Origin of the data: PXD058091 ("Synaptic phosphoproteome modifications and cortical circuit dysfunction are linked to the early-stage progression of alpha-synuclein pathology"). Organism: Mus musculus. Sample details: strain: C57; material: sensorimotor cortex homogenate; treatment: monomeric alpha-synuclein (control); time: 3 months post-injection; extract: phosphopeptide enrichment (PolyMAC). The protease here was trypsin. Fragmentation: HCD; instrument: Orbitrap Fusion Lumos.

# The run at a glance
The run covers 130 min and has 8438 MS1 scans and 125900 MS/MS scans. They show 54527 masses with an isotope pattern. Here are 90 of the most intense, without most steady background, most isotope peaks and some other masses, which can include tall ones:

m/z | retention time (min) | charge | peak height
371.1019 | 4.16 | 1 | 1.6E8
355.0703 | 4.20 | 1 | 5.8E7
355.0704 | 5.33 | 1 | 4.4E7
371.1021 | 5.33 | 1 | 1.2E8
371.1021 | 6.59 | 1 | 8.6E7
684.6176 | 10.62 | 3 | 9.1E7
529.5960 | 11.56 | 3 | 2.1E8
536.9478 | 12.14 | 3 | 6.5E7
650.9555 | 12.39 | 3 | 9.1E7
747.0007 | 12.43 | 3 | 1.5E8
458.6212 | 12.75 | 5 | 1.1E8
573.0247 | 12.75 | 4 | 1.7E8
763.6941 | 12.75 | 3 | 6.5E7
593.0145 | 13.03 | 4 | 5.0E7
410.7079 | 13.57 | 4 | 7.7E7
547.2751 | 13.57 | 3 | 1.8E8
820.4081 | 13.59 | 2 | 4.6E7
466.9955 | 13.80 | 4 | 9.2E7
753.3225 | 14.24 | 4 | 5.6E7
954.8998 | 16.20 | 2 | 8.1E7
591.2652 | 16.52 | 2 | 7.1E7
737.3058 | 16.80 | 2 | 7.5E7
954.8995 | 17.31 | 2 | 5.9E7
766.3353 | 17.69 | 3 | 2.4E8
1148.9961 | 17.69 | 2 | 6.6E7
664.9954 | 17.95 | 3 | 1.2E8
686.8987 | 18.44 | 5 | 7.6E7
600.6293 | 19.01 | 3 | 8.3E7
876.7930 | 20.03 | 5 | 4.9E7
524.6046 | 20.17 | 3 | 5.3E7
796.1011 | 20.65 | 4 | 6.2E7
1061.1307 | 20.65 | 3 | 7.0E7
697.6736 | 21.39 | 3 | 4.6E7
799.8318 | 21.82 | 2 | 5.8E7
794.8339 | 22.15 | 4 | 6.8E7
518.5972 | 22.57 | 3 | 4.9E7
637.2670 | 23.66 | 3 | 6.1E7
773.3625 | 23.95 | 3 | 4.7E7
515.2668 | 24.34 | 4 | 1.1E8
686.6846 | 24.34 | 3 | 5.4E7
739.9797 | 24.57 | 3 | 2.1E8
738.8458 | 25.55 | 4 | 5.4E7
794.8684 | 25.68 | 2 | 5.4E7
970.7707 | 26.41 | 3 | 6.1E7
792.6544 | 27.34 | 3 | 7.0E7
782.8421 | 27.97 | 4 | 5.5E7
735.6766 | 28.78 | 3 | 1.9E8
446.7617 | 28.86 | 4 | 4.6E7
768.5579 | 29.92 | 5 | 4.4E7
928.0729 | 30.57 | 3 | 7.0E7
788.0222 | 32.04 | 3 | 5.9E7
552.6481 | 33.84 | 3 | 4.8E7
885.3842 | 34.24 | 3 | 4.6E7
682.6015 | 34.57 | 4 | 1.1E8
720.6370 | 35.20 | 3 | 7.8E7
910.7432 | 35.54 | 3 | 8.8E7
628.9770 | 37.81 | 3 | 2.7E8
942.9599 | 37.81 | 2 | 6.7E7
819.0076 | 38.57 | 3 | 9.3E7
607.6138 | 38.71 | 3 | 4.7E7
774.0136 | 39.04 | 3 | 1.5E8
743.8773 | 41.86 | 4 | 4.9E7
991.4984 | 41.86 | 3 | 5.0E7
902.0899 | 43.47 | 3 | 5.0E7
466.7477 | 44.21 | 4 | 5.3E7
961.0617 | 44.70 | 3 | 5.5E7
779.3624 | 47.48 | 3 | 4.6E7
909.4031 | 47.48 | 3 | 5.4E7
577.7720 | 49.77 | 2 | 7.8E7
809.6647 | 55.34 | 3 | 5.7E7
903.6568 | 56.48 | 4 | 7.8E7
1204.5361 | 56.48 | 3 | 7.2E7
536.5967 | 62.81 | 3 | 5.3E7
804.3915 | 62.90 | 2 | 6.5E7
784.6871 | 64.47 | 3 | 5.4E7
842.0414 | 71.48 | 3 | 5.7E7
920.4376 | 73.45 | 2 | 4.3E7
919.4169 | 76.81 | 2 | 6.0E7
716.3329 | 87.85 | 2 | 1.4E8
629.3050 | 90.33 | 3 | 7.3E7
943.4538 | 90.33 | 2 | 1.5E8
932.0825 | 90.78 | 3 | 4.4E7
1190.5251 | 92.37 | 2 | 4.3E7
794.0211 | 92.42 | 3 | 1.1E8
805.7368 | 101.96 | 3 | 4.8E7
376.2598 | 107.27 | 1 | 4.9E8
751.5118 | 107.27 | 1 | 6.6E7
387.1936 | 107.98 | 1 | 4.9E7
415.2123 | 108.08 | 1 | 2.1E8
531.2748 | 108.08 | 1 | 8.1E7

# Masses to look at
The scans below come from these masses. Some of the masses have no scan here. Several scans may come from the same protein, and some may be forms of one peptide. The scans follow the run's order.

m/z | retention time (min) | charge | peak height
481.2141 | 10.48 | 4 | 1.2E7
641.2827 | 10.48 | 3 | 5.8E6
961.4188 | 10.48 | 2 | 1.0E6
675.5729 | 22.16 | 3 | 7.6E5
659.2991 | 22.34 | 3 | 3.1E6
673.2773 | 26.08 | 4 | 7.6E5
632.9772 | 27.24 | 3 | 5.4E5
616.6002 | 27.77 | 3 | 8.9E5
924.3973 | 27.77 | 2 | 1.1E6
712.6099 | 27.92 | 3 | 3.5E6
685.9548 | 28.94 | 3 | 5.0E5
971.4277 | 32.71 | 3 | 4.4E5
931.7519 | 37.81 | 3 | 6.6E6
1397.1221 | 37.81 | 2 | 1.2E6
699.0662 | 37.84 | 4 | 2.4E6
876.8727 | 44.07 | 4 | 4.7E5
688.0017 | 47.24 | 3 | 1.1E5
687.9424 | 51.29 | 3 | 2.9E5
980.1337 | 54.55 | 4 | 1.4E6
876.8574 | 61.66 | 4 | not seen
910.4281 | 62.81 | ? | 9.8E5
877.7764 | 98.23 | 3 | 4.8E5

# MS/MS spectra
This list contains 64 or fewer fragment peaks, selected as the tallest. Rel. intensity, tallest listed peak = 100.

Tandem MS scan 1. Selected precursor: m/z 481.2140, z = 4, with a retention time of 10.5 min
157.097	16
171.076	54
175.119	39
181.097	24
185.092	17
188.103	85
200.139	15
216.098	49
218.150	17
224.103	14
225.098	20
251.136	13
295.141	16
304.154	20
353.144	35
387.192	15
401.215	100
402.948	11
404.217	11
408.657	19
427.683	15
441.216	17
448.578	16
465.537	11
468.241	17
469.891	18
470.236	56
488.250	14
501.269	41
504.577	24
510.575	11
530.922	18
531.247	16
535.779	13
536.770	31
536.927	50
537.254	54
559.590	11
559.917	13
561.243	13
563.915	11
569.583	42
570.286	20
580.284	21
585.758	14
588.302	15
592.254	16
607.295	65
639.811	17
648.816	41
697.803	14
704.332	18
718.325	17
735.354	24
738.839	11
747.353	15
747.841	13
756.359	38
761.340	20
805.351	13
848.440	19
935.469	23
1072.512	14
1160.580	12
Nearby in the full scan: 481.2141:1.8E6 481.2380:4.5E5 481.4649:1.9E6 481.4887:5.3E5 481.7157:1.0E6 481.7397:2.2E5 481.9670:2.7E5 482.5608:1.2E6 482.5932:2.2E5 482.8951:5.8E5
Likeliest peptide: NTPSQHSHSIQHS(ph)PER (confidence 99%)
Protein: Bcl-2-associated transcription factor 1 (Bclaf1, Q8K019)
Assigned peaks:
175.119 → y1
401.215 → y3
353.144 → y5++
585.758 → y9++
697.803 → y11++
465.537 → y11+++
805.351 → y13++
569.583 → y14+++
216.098 → b2
470.236 → y4-H3PO4
607.295 → y5-H3PO4
304.154 → y5-H3PO4++
735.354 → y6-H3PO4
408.657 → y6-NH3++
848.440 → y7-H3PO4
935.469 → y8-H3PO4
468.241 → y8-H3PO4++
536.770 → y9-H3PO4++
580.284 → y10-H3PO4++
648.816 → y11-H3PO4++
756.359 → y13-H3PO4++
295.141 → b3-H2O
188.103 → a2
157.097 → int(PS-CO)
185.092 → int(PS)
225.098 → int(HS)

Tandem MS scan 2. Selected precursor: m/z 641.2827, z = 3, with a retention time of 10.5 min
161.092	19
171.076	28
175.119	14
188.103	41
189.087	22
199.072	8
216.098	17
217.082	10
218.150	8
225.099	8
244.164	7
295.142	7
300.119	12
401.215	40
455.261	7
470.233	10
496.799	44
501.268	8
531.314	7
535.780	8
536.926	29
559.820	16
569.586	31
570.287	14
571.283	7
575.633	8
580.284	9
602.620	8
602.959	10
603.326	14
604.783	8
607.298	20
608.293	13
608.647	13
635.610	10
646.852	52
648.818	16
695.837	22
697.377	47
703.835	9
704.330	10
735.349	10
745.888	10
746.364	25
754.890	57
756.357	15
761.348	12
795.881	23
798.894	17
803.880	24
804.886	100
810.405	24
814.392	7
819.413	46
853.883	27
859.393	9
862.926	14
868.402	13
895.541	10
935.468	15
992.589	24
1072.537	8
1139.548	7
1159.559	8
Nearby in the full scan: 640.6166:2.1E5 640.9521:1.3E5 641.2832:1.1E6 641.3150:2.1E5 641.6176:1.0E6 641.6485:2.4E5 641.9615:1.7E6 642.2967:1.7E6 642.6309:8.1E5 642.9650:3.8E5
The same neutral mass as scan 1, at another charge and at about the same time. Shared peaks include that scan's b2, y1, y3 and y14+++.
Likeliest peptide: NTPSQHSHSIQHS(ph)PER (confidence 99%)
Protein: Bcl-2-associated transcription factor 1 (Bclaf1, Q8K019)
Assigned peaks:
175.119 → y1
401.215 → y3
853.883 → y14++
569.586 → y14+++
216.098 → b2
470.233 → y4-H3PO4
607.298 → y5-H3PO4
735.349 → y6-H3PO4
935.468 → y8-H3PO4
1072.537 → y9-H3PO4
1159.559 → y10-H3PO4
580.284 → y10-H3PO4++
648.818 → y11-H3PO4++
756.357 → y13-H3PO4++
804.886 → y14-H3PO4++
199.072 → b2-NH3
295.142 → b3-H2O
188.103 → a2
635.610 → parent-NH3+++

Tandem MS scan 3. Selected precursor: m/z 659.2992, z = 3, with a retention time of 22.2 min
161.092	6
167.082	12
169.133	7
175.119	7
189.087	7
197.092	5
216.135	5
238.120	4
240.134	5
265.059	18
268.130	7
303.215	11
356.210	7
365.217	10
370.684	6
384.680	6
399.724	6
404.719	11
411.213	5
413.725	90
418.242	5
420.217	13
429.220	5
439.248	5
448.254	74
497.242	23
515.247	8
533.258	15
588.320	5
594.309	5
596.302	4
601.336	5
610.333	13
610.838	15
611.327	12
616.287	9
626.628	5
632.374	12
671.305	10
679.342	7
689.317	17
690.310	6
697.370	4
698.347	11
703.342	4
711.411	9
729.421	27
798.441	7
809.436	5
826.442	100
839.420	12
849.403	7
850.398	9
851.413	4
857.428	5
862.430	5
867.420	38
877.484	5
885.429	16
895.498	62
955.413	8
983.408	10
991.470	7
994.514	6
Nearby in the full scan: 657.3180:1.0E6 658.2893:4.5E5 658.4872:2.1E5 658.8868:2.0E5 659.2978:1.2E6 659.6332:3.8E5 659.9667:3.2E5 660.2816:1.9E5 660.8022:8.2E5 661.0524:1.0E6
Likeliest peptide: TSSKESS(ph)PVPS(ph)PTLDRK (confidence 80%); else TSSKES(ph)SPVPS(ph)PTLDRK (confidence 15%)
Protein: Spectrin beta chain, non-erythrocytic 1 (Sptbn1, Q62261)
Assigned peaks for the leading candidate:
303.215 → y2
418.242 → y3
632.374 → y5
729.421 → y6
365.217 → y6++
497.242 → y8++
189.087 → b2
533.258 → b5
983.408 → b9
711.411 → y6-H2O
356.210 → y6-H2O++
798.441 → y7-H3PO4
399.724 → y7-H3PO4++
895.498 → y8-H3PO4
448.254 → y8-H3PO4++
515.247 → b5-H2O
689.317 → b7-H3PO4
885.429 → b9-H3PO4
161.092 → a2
955.413 → a9

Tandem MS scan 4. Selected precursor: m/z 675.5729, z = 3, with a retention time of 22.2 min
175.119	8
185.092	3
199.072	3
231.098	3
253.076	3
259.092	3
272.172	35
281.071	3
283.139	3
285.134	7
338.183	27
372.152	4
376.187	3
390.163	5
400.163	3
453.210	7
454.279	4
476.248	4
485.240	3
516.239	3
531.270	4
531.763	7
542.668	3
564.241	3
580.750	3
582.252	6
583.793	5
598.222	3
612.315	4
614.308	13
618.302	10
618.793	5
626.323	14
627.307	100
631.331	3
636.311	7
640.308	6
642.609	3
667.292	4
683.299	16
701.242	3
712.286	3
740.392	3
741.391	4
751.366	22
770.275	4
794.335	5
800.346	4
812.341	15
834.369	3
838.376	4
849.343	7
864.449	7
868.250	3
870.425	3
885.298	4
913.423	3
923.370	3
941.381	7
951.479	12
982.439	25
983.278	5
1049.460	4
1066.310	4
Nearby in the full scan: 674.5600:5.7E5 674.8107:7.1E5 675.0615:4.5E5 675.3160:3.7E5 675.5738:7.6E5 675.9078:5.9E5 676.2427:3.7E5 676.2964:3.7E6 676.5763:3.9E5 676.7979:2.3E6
Likeliest peptide: FHDS(ph)EGDDTEETEDYR (confidence 99%)
Protein: Bcl-2-associated transcription factor 1 (Bclaf1, Q8K019)
Assigned peaks:
175.119 → y1
338.183 → y2
453.210 → y3
582.252 → y4
683.299 → y5
812.341 → y6
941.381 → y7
285.134 → b2
400.163 → b3
868.250 → b7
983.278 → b8
542.668 → b9++
564.241 → y4-H2O
794.335 → y6-H2O
923.370 → y7-H2O
598.222 → b5-H3PO4
770.275 → b7-H3PO4
885.298 → b8-H3PO4
1066.310 → b9-H2O

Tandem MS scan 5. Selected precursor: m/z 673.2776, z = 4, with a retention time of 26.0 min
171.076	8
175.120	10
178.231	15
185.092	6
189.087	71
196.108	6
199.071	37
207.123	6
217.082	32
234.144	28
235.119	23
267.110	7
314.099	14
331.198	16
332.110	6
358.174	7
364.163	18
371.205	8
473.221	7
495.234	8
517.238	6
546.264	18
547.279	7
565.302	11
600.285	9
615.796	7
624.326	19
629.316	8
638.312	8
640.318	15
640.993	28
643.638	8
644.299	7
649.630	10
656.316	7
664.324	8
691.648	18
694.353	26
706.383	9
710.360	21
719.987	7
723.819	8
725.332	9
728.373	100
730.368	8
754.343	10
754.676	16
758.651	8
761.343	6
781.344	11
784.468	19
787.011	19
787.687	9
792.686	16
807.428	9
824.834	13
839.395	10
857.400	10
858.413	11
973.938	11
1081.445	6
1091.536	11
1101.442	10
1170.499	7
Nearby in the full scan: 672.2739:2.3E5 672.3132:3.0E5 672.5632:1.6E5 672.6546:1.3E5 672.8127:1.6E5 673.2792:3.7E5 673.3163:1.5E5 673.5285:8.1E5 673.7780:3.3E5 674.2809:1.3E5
Likeliest peptide: DTDSTGS(ph)PDRDGMPSPHEPPYHSK (confidence 70%); else DTDS(ph)TGSPDRDGMPSPHEPPYHSK (confidence 5%); else DTDST(ph)GSPDRDGMPSPHEPPYHSK (confidence 5%); else DTDSTGSPDRDGMPS(ph)PHEPPYHSK (confidence 5%)
Protein: Isoform 3 of SH3-containing GRB2-like protein 3-interacting protein 1 (Sgip1, Q8VD37-3)
Assigned peaks for the leading candidate:
234.144 → y2
371.205 → y3
728.373 → y6
857.400 → y7
1091.536 → y9
546.264 → y9++
638.312 → y11++
973.938 → y17++
649.630 → y17+++
787.011 → y21+++
217.082 → b2
332.110 → b3
517.238 → y4-NH3
710.360 → y6-H2O
839.395 → y7-H2O
629.316 → y11-H2O++
723.819 → y13-NH3++
781.344 → y14-NH3++
199.071 → b2-H2O
314.099 → b3-H2O
189.087 → a2
185.092 → int(PS)
207.123 → int(PH-CO)
235.119 → int(PH)
267.110 → int(HE)
358.174 → int(PPY)
364.163 → int(PHE)
495.234 → int(PPYH)

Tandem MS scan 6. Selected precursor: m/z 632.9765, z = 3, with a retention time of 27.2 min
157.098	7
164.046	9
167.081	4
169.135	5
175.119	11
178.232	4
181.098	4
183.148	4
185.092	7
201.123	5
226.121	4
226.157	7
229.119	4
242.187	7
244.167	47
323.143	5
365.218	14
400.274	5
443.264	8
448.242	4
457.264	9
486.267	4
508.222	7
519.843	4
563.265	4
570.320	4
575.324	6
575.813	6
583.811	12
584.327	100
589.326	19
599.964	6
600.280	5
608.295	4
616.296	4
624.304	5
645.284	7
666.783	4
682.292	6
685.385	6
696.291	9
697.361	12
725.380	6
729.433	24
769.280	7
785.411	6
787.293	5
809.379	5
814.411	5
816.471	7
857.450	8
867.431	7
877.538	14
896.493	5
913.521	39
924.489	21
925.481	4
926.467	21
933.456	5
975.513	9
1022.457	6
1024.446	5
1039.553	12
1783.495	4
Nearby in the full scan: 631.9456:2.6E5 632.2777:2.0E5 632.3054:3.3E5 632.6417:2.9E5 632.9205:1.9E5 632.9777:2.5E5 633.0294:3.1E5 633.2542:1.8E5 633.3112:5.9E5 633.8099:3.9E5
Likeliest peptide: T(ph)SSKESSPVPSPTLDRK isolated at M+1 (confidence 25%); else TSSKESS(ph)PVPSPTLDRK isolated at M+1 (confidence 20%); else TS(ph)SKESSPVPSPTLDRK isolated at M+1 (confidence 15%); else TSS(ph)KESSPVPSPTLDRK isolated at M+1 (confidence 15%)
Protein: Spectrin beta chain, non-erythrocytic 1 (Sptbn1, Q62261), if the peptide is right
Assigned peaks for the leading candidate:
729.433 → y6
365.218 → y6++
816.471 → y7
913.521 → y8
457.264 → y8++
787.293 → b7
896.493 → y8-NH3
769.280 → b7-H2O

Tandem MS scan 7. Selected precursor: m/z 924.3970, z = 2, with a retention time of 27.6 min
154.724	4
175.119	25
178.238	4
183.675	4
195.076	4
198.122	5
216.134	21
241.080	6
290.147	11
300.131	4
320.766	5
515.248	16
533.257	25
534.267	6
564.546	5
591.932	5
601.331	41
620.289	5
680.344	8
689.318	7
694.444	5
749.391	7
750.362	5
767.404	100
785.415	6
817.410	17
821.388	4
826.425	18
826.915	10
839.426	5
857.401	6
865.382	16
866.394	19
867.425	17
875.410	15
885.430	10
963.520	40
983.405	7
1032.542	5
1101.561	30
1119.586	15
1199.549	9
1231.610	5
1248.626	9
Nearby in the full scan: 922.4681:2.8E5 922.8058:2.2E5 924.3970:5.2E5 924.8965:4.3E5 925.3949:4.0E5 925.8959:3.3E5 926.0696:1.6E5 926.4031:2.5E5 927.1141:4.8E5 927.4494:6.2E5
Likeliest peptide: TSSKESS(ph)PVPS(ph)PTLDR (confidence 90%)
Protein: Spectrin beta chain, non-erythrocytic 1 (Sptbn1, Q62261)
Assigned peaks:
175.119 → y1
290.147 → y2
601.331 → y5
865.382 → y7
533.257 → b5
620.289 → b6
983.405 → b9
767.404 → y7-H3PO4
963.520 → y9-H3PO4
515.248 → b5-H2O
885.430 → b9-H3PO4
875.410 → parent-H3PO4++
198.122 → int(SK-H2O)
216.134 → int(SK)

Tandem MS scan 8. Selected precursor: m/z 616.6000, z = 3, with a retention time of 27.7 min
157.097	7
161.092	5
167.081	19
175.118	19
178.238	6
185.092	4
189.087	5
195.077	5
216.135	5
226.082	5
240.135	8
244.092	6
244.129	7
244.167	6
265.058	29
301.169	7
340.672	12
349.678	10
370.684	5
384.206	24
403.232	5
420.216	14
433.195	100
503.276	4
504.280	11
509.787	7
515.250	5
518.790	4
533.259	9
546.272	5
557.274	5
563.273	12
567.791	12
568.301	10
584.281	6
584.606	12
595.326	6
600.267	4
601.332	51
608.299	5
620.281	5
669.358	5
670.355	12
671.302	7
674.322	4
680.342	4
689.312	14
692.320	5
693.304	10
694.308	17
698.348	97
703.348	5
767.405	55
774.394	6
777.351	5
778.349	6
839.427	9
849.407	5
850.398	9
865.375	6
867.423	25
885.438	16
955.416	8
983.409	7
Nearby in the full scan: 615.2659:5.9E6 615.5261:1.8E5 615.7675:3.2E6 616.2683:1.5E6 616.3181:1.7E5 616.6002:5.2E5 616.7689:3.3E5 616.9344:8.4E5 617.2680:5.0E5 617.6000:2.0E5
Same neutral mass as scan 7, at another charge and at about the same time. Recurring here: scan 7's b5, b6, b9, y1, y5 and y7.
Likeliest peptide: TSSKESS(ph)PVPS(ph)PTLDR (confidence 90%); else TSSKES(ph)SPVPS(ph)PTLDR (confidence 5%)
Protein: Spectrin beta chain, non-erythrocytic 1 (Sptbn1, Q62261)
Assigned peaks for the leading candidate:
175.118 → y1
403.232 → y3
504.280 → y4
601.332 → y5
301.169 → y5++
865.375 → y7
433.195 → y7++
189.087 → b2
533.259 → b5
620.281 → b6
983.409 → b9
244.129 → y4-NH3++
670.355 → y6-H3PO4
767.405 → y7-H3PO4
384.206 → y7-H3PO4++
515.250 → b5-H2O
689.312 → b7-H3PO4
885.438 → b9-H3PO4
161.092 → a2
955.416 → a9
216.135 → int(SK)
265.058 → int(S(ph)P)

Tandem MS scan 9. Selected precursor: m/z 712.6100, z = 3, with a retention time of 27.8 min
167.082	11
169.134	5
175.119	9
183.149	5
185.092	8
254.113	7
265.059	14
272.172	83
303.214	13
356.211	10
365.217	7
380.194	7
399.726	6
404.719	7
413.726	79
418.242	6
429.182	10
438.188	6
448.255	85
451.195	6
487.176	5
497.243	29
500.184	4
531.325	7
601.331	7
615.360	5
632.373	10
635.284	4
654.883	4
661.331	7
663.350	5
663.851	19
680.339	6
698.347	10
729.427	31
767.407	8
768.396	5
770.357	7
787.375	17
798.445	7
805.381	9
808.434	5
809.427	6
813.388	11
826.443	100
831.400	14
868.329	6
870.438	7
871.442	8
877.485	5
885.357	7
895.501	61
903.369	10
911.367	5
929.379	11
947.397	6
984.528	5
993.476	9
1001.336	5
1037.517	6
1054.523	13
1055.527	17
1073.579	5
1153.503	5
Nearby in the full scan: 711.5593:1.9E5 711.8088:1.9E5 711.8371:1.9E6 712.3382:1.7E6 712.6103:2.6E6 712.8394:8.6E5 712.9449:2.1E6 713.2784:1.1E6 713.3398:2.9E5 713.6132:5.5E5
Likeliest peptide: T(ph)SSKES(ph)S(ph)PVPS(ph)PTLDRK (confidence 20%); else TS(ph)SKES(ph)S(ph)PVPS(ph)PTLDRK (confidence 15%); else TSS(ph)KES(ph)S(ph)PVPS(ph)PTLDRK (confidence 10%); else T(ph)S(ph)SKESS(ph)PVPS(ph)PTLDRK (confidence 10%)
Protein: Spectrin beta chain, non-erythrocytic 1 (Sptbn1, Q62261), if the peptide is right
Assigned peaks for the leading candidate:
303.214 → y2
418.242 → y3
531.325 → y4
632.373 → y5
729.427 → y6
365.217 → y6++
993.476 → y8
497.243 → y8++
356.211 → y6-H2O++
798.445 → y7-H3PO4
399.726 → y7-H3PO4++
895.501 → y8-H3PO4
448.255 → y8-H3PO4++

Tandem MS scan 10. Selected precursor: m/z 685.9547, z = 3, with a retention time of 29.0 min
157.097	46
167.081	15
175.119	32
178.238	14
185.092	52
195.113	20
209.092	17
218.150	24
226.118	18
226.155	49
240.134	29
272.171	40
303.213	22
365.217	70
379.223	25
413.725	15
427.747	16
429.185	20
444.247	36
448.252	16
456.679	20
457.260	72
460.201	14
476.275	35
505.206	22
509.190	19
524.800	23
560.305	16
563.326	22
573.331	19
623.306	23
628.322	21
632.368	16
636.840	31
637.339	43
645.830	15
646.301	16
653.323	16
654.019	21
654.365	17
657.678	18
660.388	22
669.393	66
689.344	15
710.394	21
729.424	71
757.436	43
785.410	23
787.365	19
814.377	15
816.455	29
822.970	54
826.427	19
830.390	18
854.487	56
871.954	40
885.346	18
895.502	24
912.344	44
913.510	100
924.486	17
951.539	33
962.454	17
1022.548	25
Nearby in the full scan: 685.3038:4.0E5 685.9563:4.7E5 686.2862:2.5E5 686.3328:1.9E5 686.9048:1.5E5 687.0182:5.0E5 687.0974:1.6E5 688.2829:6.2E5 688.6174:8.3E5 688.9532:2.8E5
Likeliest peptide: T(ph)SSKES(ph)S(ph)PVPSPTLDRK (confidence 20%); else TS(ph)SKES(ph)S(ph)PVPSPTLDRK (confidence 15%); else TSS(ph)KES(ph)S(ph)PVPSPTLDRK (confidence 10%); else T(ph)S(ph)SKESS(ph)PVPSPTLDRK (confidence 10%)
Protein: Spectrin beta chain, non-erythrocytic 1 (Sptbn1, Q62261), if the peptide is right
Assigned peaks for the leading candidate:
303.213 → y2
632.368 → y5
729.424 → y6
365.217 → y6++
816.455 → y7
913.510 → y8
457.260 → y8++
895.502 → y8-H2O
448.252 → y8-H2O++

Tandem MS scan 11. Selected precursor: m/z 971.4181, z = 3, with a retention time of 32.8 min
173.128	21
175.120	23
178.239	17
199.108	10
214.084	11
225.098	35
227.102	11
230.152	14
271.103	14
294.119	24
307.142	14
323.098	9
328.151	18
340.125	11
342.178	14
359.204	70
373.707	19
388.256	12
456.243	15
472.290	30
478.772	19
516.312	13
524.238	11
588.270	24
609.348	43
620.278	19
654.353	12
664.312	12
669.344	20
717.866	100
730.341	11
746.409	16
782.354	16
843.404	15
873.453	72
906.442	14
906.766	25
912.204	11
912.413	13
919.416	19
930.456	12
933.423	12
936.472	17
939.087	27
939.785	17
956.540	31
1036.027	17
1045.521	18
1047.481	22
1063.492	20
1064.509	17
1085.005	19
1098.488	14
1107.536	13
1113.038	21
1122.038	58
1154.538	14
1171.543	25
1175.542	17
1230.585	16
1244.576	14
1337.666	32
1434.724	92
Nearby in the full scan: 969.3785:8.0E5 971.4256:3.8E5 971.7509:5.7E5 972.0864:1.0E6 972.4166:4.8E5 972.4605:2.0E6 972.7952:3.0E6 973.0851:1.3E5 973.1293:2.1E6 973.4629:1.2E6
Likeliest peptide: SGSGSVGNGSSRYS(ph)PSQNS(ph)PIHHIPSR (confidence 20%); else SGSGSVGNGSS(ph)RYSPSQNS(ph)PIHHIPSR (confidence 10%); else SGSGSVGNGS(ph)SRYSPSQNS(ph)PIHHIPSR (confidence 5%); else SGSGSVGNGSSRYSPS(ph)QNS(ph)PIHHIPSR (confidence 5%)
Protein: Bcl-2-associated transcription factor 1 (Bclaf1, Q8K019), if the peptide is right
Assigned peaks for the leading candidate:
175.120 → y1
359.204 → y3
472.290 → y4
609.348 → y5
746.409 → y6
373.707 → y6++
956.540 → y8
478.772 → y8++
342.178 → y3-NH3
1085.005 → y19-H3PO4++
214.084 → b3-H2O
271.103 → b4-H2O

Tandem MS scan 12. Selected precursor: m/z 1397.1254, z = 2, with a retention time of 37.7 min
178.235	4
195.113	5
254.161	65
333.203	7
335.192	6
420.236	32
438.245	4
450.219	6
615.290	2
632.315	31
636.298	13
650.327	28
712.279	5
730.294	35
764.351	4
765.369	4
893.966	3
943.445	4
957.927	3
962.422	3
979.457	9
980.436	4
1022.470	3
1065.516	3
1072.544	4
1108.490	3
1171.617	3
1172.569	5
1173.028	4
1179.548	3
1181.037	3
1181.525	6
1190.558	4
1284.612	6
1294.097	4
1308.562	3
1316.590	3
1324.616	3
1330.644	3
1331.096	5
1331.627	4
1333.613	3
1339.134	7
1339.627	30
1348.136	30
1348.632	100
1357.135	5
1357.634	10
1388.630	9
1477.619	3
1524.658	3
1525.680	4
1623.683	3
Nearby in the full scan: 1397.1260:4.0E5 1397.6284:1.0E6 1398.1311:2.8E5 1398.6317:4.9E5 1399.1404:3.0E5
Likeliest peptide: RPPS(ph)PDPNTKVSEEAESQQWDTSK (confidence 95%)
Protein: Spectrin beta chain, non-erythrocytic 1 (Sptbn1, Q62261)
Assigned peaks:
335.192 → y3
450.219 → y4
636.298 → y5
764.351 → y6
979.457 → y8
1108.490 → y9
1179.548 → y10
1308.562 → y11
1524.658 → y13
1623.683 → y14
254.161 → b2
730.294 → b6
962.422 → y8-NH3
1173.028 → y21-H3PO4++
333.203 → b3-H2O
420.236 → b4-H3PO4
632.315 → b6-H3PO4
712.279 → b6-H2O
1072.544 → b10-H3PO4
1171.617 → b11-H3PO4
1339.627 → b12-NH3
1181.037 → b21-H3PO4++
1348.136 → parent-H3PO4++
1388.630 → parent-NH3++
195.113 → int(PP)

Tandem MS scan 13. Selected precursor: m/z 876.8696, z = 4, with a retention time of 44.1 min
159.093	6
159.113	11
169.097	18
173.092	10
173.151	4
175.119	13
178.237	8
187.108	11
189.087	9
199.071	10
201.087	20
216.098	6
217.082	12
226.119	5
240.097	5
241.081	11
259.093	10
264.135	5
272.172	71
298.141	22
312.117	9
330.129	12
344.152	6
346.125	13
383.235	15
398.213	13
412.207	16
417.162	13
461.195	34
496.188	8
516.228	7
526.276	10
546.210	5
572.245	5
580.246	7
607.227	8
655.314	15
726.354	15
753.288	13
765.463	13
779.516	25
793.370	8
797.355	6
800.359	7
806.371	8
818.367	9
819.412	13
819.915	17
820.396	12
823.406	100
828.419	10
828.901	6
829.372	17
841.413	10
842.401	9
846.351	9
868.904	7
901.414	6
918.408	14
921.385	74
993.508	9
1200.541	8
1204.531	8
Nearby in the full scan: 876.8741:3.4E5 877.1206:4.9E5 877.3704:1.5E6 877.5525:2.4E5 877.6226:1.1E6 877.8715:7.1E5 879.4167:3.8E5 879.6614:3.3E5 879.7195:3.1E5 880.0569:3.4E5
Likeliest peptide: VSEEAESQQWDTSKGDQVS(ph)QNGLPAEQGS(ph)PR (confidence 30%); else VSEEAES(ph)QQWDTSKGDQVSQNGLPAEQGS(ph)PR (confidence 25%); else VSEEAESQQWDTS(ph)KGDQVSQNGLPAEQGS(ph)PR (confidence 20%); else VSEEAESQQWDT(ph)SKGDQVSQNGLPAEQGS(ph)PR (confidence 10%)
Protein: Spectrin beta chain, non-erythrocytic 1 (Sptbn1, Q62261)
Assigned peaks for the leading candidate:
175.119 → y1
272.172 → y2
496.188 → y4
753.288 → y6
921.385 → y8
461.195 → y8++
187.108 → b2
516.228 → b5
398.213 → y4-H3PO4
526.276 → y5-H3PO4
607.227 → y5-NH3
655.314 → y6-H3PO4
726.354 → y7-H3PO4
823.406 → y8-H3PO4
412.207 → y8-H3PO4++
993.508 → y10-H3PO4
169.097 → b2-H2O
298.141 → b3-H2O
159.113 → a2
173.092 → int(EA-CO)
189.087 → int(TS)
199.071 → int(SE-H2O)
201.087 → int(EA)
216.098 → int(SQ)
217.082 → int(SE)
241.081 → int(EE-H2O)
259.093 → int(EE)
312.117 → int(EEA-H2O)
330.129 → int(EEA)
346.125 → int(SEE)
417.162 → int(SEEA)
159.093 → imm(W)

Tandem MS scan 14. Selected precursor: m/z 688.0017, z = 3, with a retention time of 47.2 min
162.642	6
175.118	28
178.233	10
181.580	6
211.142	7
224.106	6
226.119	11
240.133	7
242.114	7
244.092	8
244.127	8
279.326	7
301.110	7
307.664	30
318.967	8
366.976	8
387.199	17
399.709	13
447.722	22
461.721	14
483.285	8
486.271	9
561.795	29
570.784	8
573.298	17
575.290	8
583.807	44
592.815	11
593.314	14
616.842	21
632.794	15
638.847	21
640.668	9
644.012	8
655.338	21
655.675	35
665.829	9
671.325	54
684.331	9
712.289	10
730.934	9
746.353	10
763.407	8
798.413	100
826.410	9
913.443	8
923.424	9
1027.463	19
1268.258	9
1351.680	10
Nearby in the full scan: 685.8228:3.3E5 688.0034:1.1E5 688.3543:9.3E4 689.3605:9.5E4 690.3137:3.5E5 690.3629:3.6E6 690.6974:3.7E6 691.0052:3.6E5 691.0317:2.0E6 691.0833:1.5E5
Likeliest peptide: RRTS(ph)MPLLNDPQSVPDR (confidence 70%); else RRT(ph)SMPLLNDPQSVPDR (confidence 30%)
Protein: Diacylglycerol kinase iota (Dgki, D3YWQ0)
Assigned peaks for the leading candidate:
175.118 → y1
387.199 → y3
486.271 → y4
573.298 → y5
798.413 → y7
399.709 → y7++
913.443 → y8
1027.463 → y9
570.784 → y10++
712.289 → b5
461.721 → b7++
575.290 → b9++
632.794 → b10++
684.331 → y6-NH3
826.410 → y15-H3PO4++
483.285 → b4-H3PO4
307.664 → b5-H3PO4++
583.807 → b10-H3PO4++
655.338 → parent-H3PO4+++
211.142 → int(PL)
226.119 → int(PQ)
655.675 → parent-H3PO4+++ isotope

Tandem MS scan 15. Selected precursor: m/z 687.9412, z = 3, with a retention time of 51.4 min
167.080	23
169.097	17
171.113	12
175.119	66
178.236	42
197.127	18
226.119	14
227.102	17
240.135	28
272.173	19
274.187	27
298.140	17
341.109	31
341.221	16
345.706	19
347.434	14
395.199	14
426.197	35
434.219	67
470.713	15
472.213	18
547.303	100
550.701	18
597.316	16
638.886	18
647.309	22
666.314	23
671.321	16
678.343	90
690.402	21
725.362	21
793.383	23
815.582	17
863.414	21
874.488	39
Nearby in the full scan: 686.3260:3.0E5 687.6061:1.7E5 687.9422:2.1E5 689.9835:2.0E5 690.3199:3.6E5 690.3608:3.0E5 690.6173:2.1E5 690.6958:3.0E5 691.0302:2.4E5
Likeliest peptide: QN(deam)GGLEDS(ph)GSGDGQMLC(cam)VR isolated at M+1 (confidence 90%)
Protein: A-type voltage-gated potassium channel KCND1 (Kcnd1, Q03719)
Assigned peaks:
175.119 → y1
274.187 → y2
434.219 → y3
547.303 → y4
678.343 → y5
341.109 → b4-NH3
171.113 → int(GL)

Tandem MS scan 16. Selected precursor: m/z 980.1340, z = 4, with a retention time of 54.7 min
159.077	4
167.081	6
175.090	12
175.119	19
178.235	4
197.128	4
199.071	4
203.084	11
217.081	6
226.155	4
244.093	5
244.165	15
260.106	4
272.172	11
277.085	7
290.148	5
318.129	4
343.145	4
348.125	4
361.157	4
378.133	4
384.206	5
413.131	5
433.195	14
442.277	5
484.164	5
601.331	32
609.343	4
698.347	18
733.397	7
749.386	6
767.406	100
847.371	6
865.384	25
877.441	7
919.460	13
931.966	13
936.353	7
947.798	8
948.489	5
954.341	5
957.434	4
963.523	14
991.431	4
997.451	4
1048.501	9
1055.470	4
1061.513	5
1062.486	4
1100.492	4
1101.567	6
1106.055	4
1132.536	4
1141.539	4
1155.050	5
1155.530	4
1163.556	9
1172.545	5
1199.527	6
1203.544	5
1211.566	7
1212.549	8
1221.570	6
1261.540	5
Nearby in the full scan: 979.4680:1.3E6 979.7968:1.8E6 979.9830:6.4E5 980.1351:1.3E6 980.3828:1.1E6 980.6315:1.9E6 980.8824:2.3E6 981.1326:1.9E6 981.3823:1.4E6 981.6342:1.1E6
Likeliest peptide: MAGTM(ox)ETSEMVNGAAEQRTS(ph)S(ph)KESS(ph)PVPS(ph)PTLDR (confidence 30%); else MAGTM(ox)ETSEMVNGAAEQRT(ph)SS(ph)KESS(ph)PVPS(ph)PTLDR (confidence 15%); else MAGTM(ox)ETSEMVNGAAEQRT(ph)S(ph)SKESS(ph)PVPS(ph)PTLDR (confidence 15%); else MAGTM(ox)ETSEMVNGAAEQRTS(ph)S(ph)KES(ph)SPVPS(ph)PTLDR (confidence 5%)
Protein: Spectrin beta chain, non-erythrocytic 1 (Sptbn1, Q62261), if the peptide is right
Assigned peaks for the leading candidate:
175.119 → y1
290.148 → y2
601.331 → y5
865.384 → y7
433.195 → y7++
1061.513 → y9
203.084 → b2
260.106 → b3
361.157 → b4
954.341 → b9
767.406 → y7-H3PO4
847.371 → y7-H2O
384.206 → y7-H3PO4++
963.523 → y9-H3PO4
1261.540 → y22-H3PO4++
343.145 → b4-H2O
936.353 → b9-H2O
175.090 → a2
159.077 → int(GT)
197.128 → int(PV)
199.071 → int(SE-H2O)
217.081 → int(SE)
277.085 → int(M(ox)E)
318.129 → int(ETS)
348.125 → int(SEM)
378.133 → int(TM(ox)E)

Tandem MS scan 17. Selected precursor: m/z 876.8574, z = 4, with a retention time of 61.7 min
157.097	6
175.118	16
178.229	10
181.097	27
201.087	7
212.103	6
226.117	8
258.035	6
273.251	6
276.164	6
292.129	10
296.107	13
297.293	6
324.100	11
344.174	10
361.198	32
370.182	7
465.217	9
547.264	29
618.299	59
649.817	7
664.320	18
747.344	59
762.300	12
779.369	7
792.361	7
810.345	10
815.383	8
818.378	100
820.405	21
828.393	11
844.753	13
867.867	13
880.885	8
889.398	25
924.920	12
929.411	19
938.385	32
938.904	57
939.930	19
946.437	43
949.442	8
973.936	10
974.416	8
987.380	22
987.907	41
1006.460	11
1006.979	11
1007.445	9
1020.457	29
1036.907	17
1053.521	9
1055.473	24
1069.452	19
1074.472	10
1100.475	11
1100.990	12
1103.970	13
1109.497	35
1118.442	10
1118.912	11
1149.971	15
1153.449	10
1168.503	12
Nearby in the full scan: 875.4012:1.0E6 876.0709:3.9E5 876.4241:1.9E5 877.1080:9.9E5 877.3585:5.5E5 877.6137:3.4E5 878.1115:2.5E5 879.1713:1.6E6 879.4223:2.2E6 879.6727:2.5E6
Likeliest peptide: SGS(ph)RPQS(ph)PSGDAESRGDAAVYC(cam)YQAEAGEWR (confidence 40%); else S(ph)GSRPQS(ph)PSGDAESRGDAAVYC(cam)YQAEAGEWR (confidence 20%); else SGSRPQS(ph)PSGDAES(ph)RGDAAVYC(cam)YQAEAGEWR (confidence 10%); else SGS(ph)RPQSPSGDAES(ph)RGDAAVYC(cam)YQAEAGEWR (confidence 10%)
Protein: Kelch repeat and BTB domain-containing protein 11 (Kbtbd11, Q8BNW9), if the peptide is right
Assigned peaks for the leading candidate:
175.118 → y1
361.198 → y2
547.264 → y4
618.299 → y5
747.344 → y6
818.378 → y7
946.437 → y8
1109.497 → y9
987.380 → b19++
1036.907 → b20++
1118.442 → b21++
344.174 → y2-NH3
929.411 → y8-NH3
465.217 → y8-NH3++
1100.475 → y19-H2O++
370.182 → b4-H3PO4
762.300 → b7-H3PO4
938.385 → b19-H3PO4++
987.907 → b20-H3PO4++
1069.452 → b21-H3PO4++
201.087 → int(AE)
226.117 → int(PQ)
292.129 → int(YQ)
296.107 → int(YC(cam)-CO)
324.100 → int(YC(cam))

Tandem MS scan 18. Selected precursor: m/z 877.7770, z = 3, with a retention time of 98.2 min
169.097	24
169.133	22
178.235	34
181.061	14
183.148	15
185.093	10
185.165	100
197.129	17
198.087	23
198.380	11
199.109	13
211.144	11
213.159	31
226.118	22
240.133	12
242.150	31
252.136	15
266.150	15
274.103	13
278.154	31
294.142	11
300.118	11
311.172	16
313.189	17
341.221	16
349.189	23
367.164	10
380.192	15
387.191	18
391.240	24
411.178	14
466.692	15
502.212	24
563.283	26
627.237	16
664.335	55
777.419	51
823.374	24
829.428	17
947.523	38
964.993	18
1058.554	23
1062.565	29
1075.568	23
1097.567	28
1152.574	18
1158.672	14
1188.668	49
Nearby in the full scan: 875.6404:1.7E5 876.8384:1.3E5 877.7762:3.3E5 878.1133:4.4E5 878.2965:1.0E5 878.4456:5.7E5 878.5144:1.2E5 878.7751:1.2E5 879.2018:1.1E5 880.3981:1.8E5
Likeliest peptide: VLQS(ph)PVSSEDHAILQAVLTGDLMK (confidence 85%); else VLQSPVS(ph)SEDHAILQAVLTGDLMK (confidence 5%)
Protein: Diacylglycerol kinase iota (Dgki, D3YWQ0)
Assigned peaks for the leading candidate:
278.154 → y2
391.240 → y3
563.283 → y5
664.335 → y6
777.419 → y7
947.523 → y9
1075.568 → y10
1188.668 → y11
1062.565 → y20++
213.159 → b2
341.221 → b3
1058.554 → y10-NH3
829.428 → b16-H3PO4++
185.165 → a2
169.133 → int(PV-CO)
197.129 → int(PV)
242.150 → int(LQ)
274.103 → int(TGD)
313.189 → int(LQA)
387.191 → int(LTGD)

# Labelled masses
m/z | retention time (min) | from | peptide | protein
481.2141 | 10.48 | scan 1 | NTPSQHSHSIQHS(ph)PER | Bclaf1
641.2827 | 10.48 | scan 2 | NTPSQHSHSIQHS(ph)PER | Bclaf1
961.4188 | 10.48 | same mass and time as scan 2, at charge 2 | NTPSQHSHSIQHS(ph)PER | Bclaf1
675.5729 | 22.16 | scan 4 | FHDS(ph)EGDDTEETEDYR | Bclaf1
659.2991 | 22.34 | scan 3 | TSSKESS(ph)PVPS(ph)PTLDRK (site uncertain) | Sptbn1
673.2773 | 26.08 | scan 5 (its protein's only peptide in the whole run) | DTDSTGS(ph)PDRDGMPSPHEPPYHSK (site uncertain) | Sgip1 (rests on one peptide)
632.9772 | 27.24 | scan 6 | T(ph)SSKESSPVPSPTLDRK isolated at M+1 (only a guess) | Sptbn1, if the peptide is right
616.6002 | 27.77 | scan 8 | TSSKESS(ph)PVPS(ph)PTLDR (site uncertain) | Sptbn1
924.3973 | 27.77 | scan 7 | TSSKESS(ph)PVPS(ph)PTLDR | Sptbn1
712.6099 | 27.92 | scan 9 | T(ph)SSKES(ph)S(ph)PVPS(ph)PTLDRK (only a guess) | Sptbn1, if the peptide is right
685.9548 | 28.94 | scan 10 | T(ph)SSKES(ph)S(ph)PVPSPTLDRK (only a guess) | Sptbn1, if the peptide is right
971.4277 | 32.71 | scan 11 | SGSGSVGNGSSRYS(ph)PSQNS(ph)PIHHIPSR (only a guess) | Bclaf1, if the peptide is right
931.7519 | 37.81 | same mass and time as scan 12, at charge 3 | RPPS(ph)PDPNTKVSEEAESQQWDTSK | Sptbn1
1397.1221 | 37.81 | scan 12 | RPPS(ph)PDPNTKVSEEAESQQWDTSK | Sptbn1
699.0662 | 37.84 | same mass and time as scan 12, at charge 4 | RPPS(ph)PDPNTKVSEEAESQQWDTSK | Sptbn1
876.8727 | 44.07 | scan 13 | VSEEAESQQWDTSKGDQVS(ph)QNGLPAEQGS(ph)PR (site uncertain) | Sptbn1
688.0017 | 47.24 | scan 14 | RRTS(ph)MPLLNDPQSVPDR (site uncertain) | Dgki
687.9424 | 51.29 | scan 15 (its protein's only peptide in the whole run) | QN(deam)GGLEDS(ph)GSGDGQMLC(cam)VR isolated at M+1 | Kcnd1 (rests on one peptide)
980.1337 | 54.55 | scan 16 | MAGTM(ox)ETSEMVNGAAEQRTS(ph)S(ph)KESS(ph)PVPS(ph)PTLDR (only a guess) | Sptbn1, if the peptide is right
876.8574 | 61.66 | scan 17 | SGS(ph)RPQS(ph)PSGDAESRGDAAVYC(cam)YQAEAGEWR (only a guess) | Kbtbd11, if the peptide is right
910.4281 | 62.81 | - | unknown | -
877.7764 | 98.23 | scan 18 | VLQS(ph)PVSSEDHAILQAVLTGDLMK (site uncertain) | Dgki

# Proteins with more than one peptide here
- Scans 1, 2 and 4: 2 peptides of Bcl-2-associated transcription factor 1 (Bclaf1, Q8K019). These scans cover residues 255-270 and 392-407 of its 919 residues. Scan 11 may belong here too.
- Scans 3, 7, 8, 12 and 13: 4 peptides of Spectrin beta chain, non-erythrocytic 1 (Sptbn1, Q62261). These scans cover residues 2099-2139 and 2158-2174 of its 2363 residues. Scans 6, 9, 10 and 16 may belong here too.
- Scans 14 and 18: 2 peptides of Diacylglycerol kinase iota (Dgki, D3YWQ0). These scans cover residues 702-718 and 903-926 of its 1050 residues.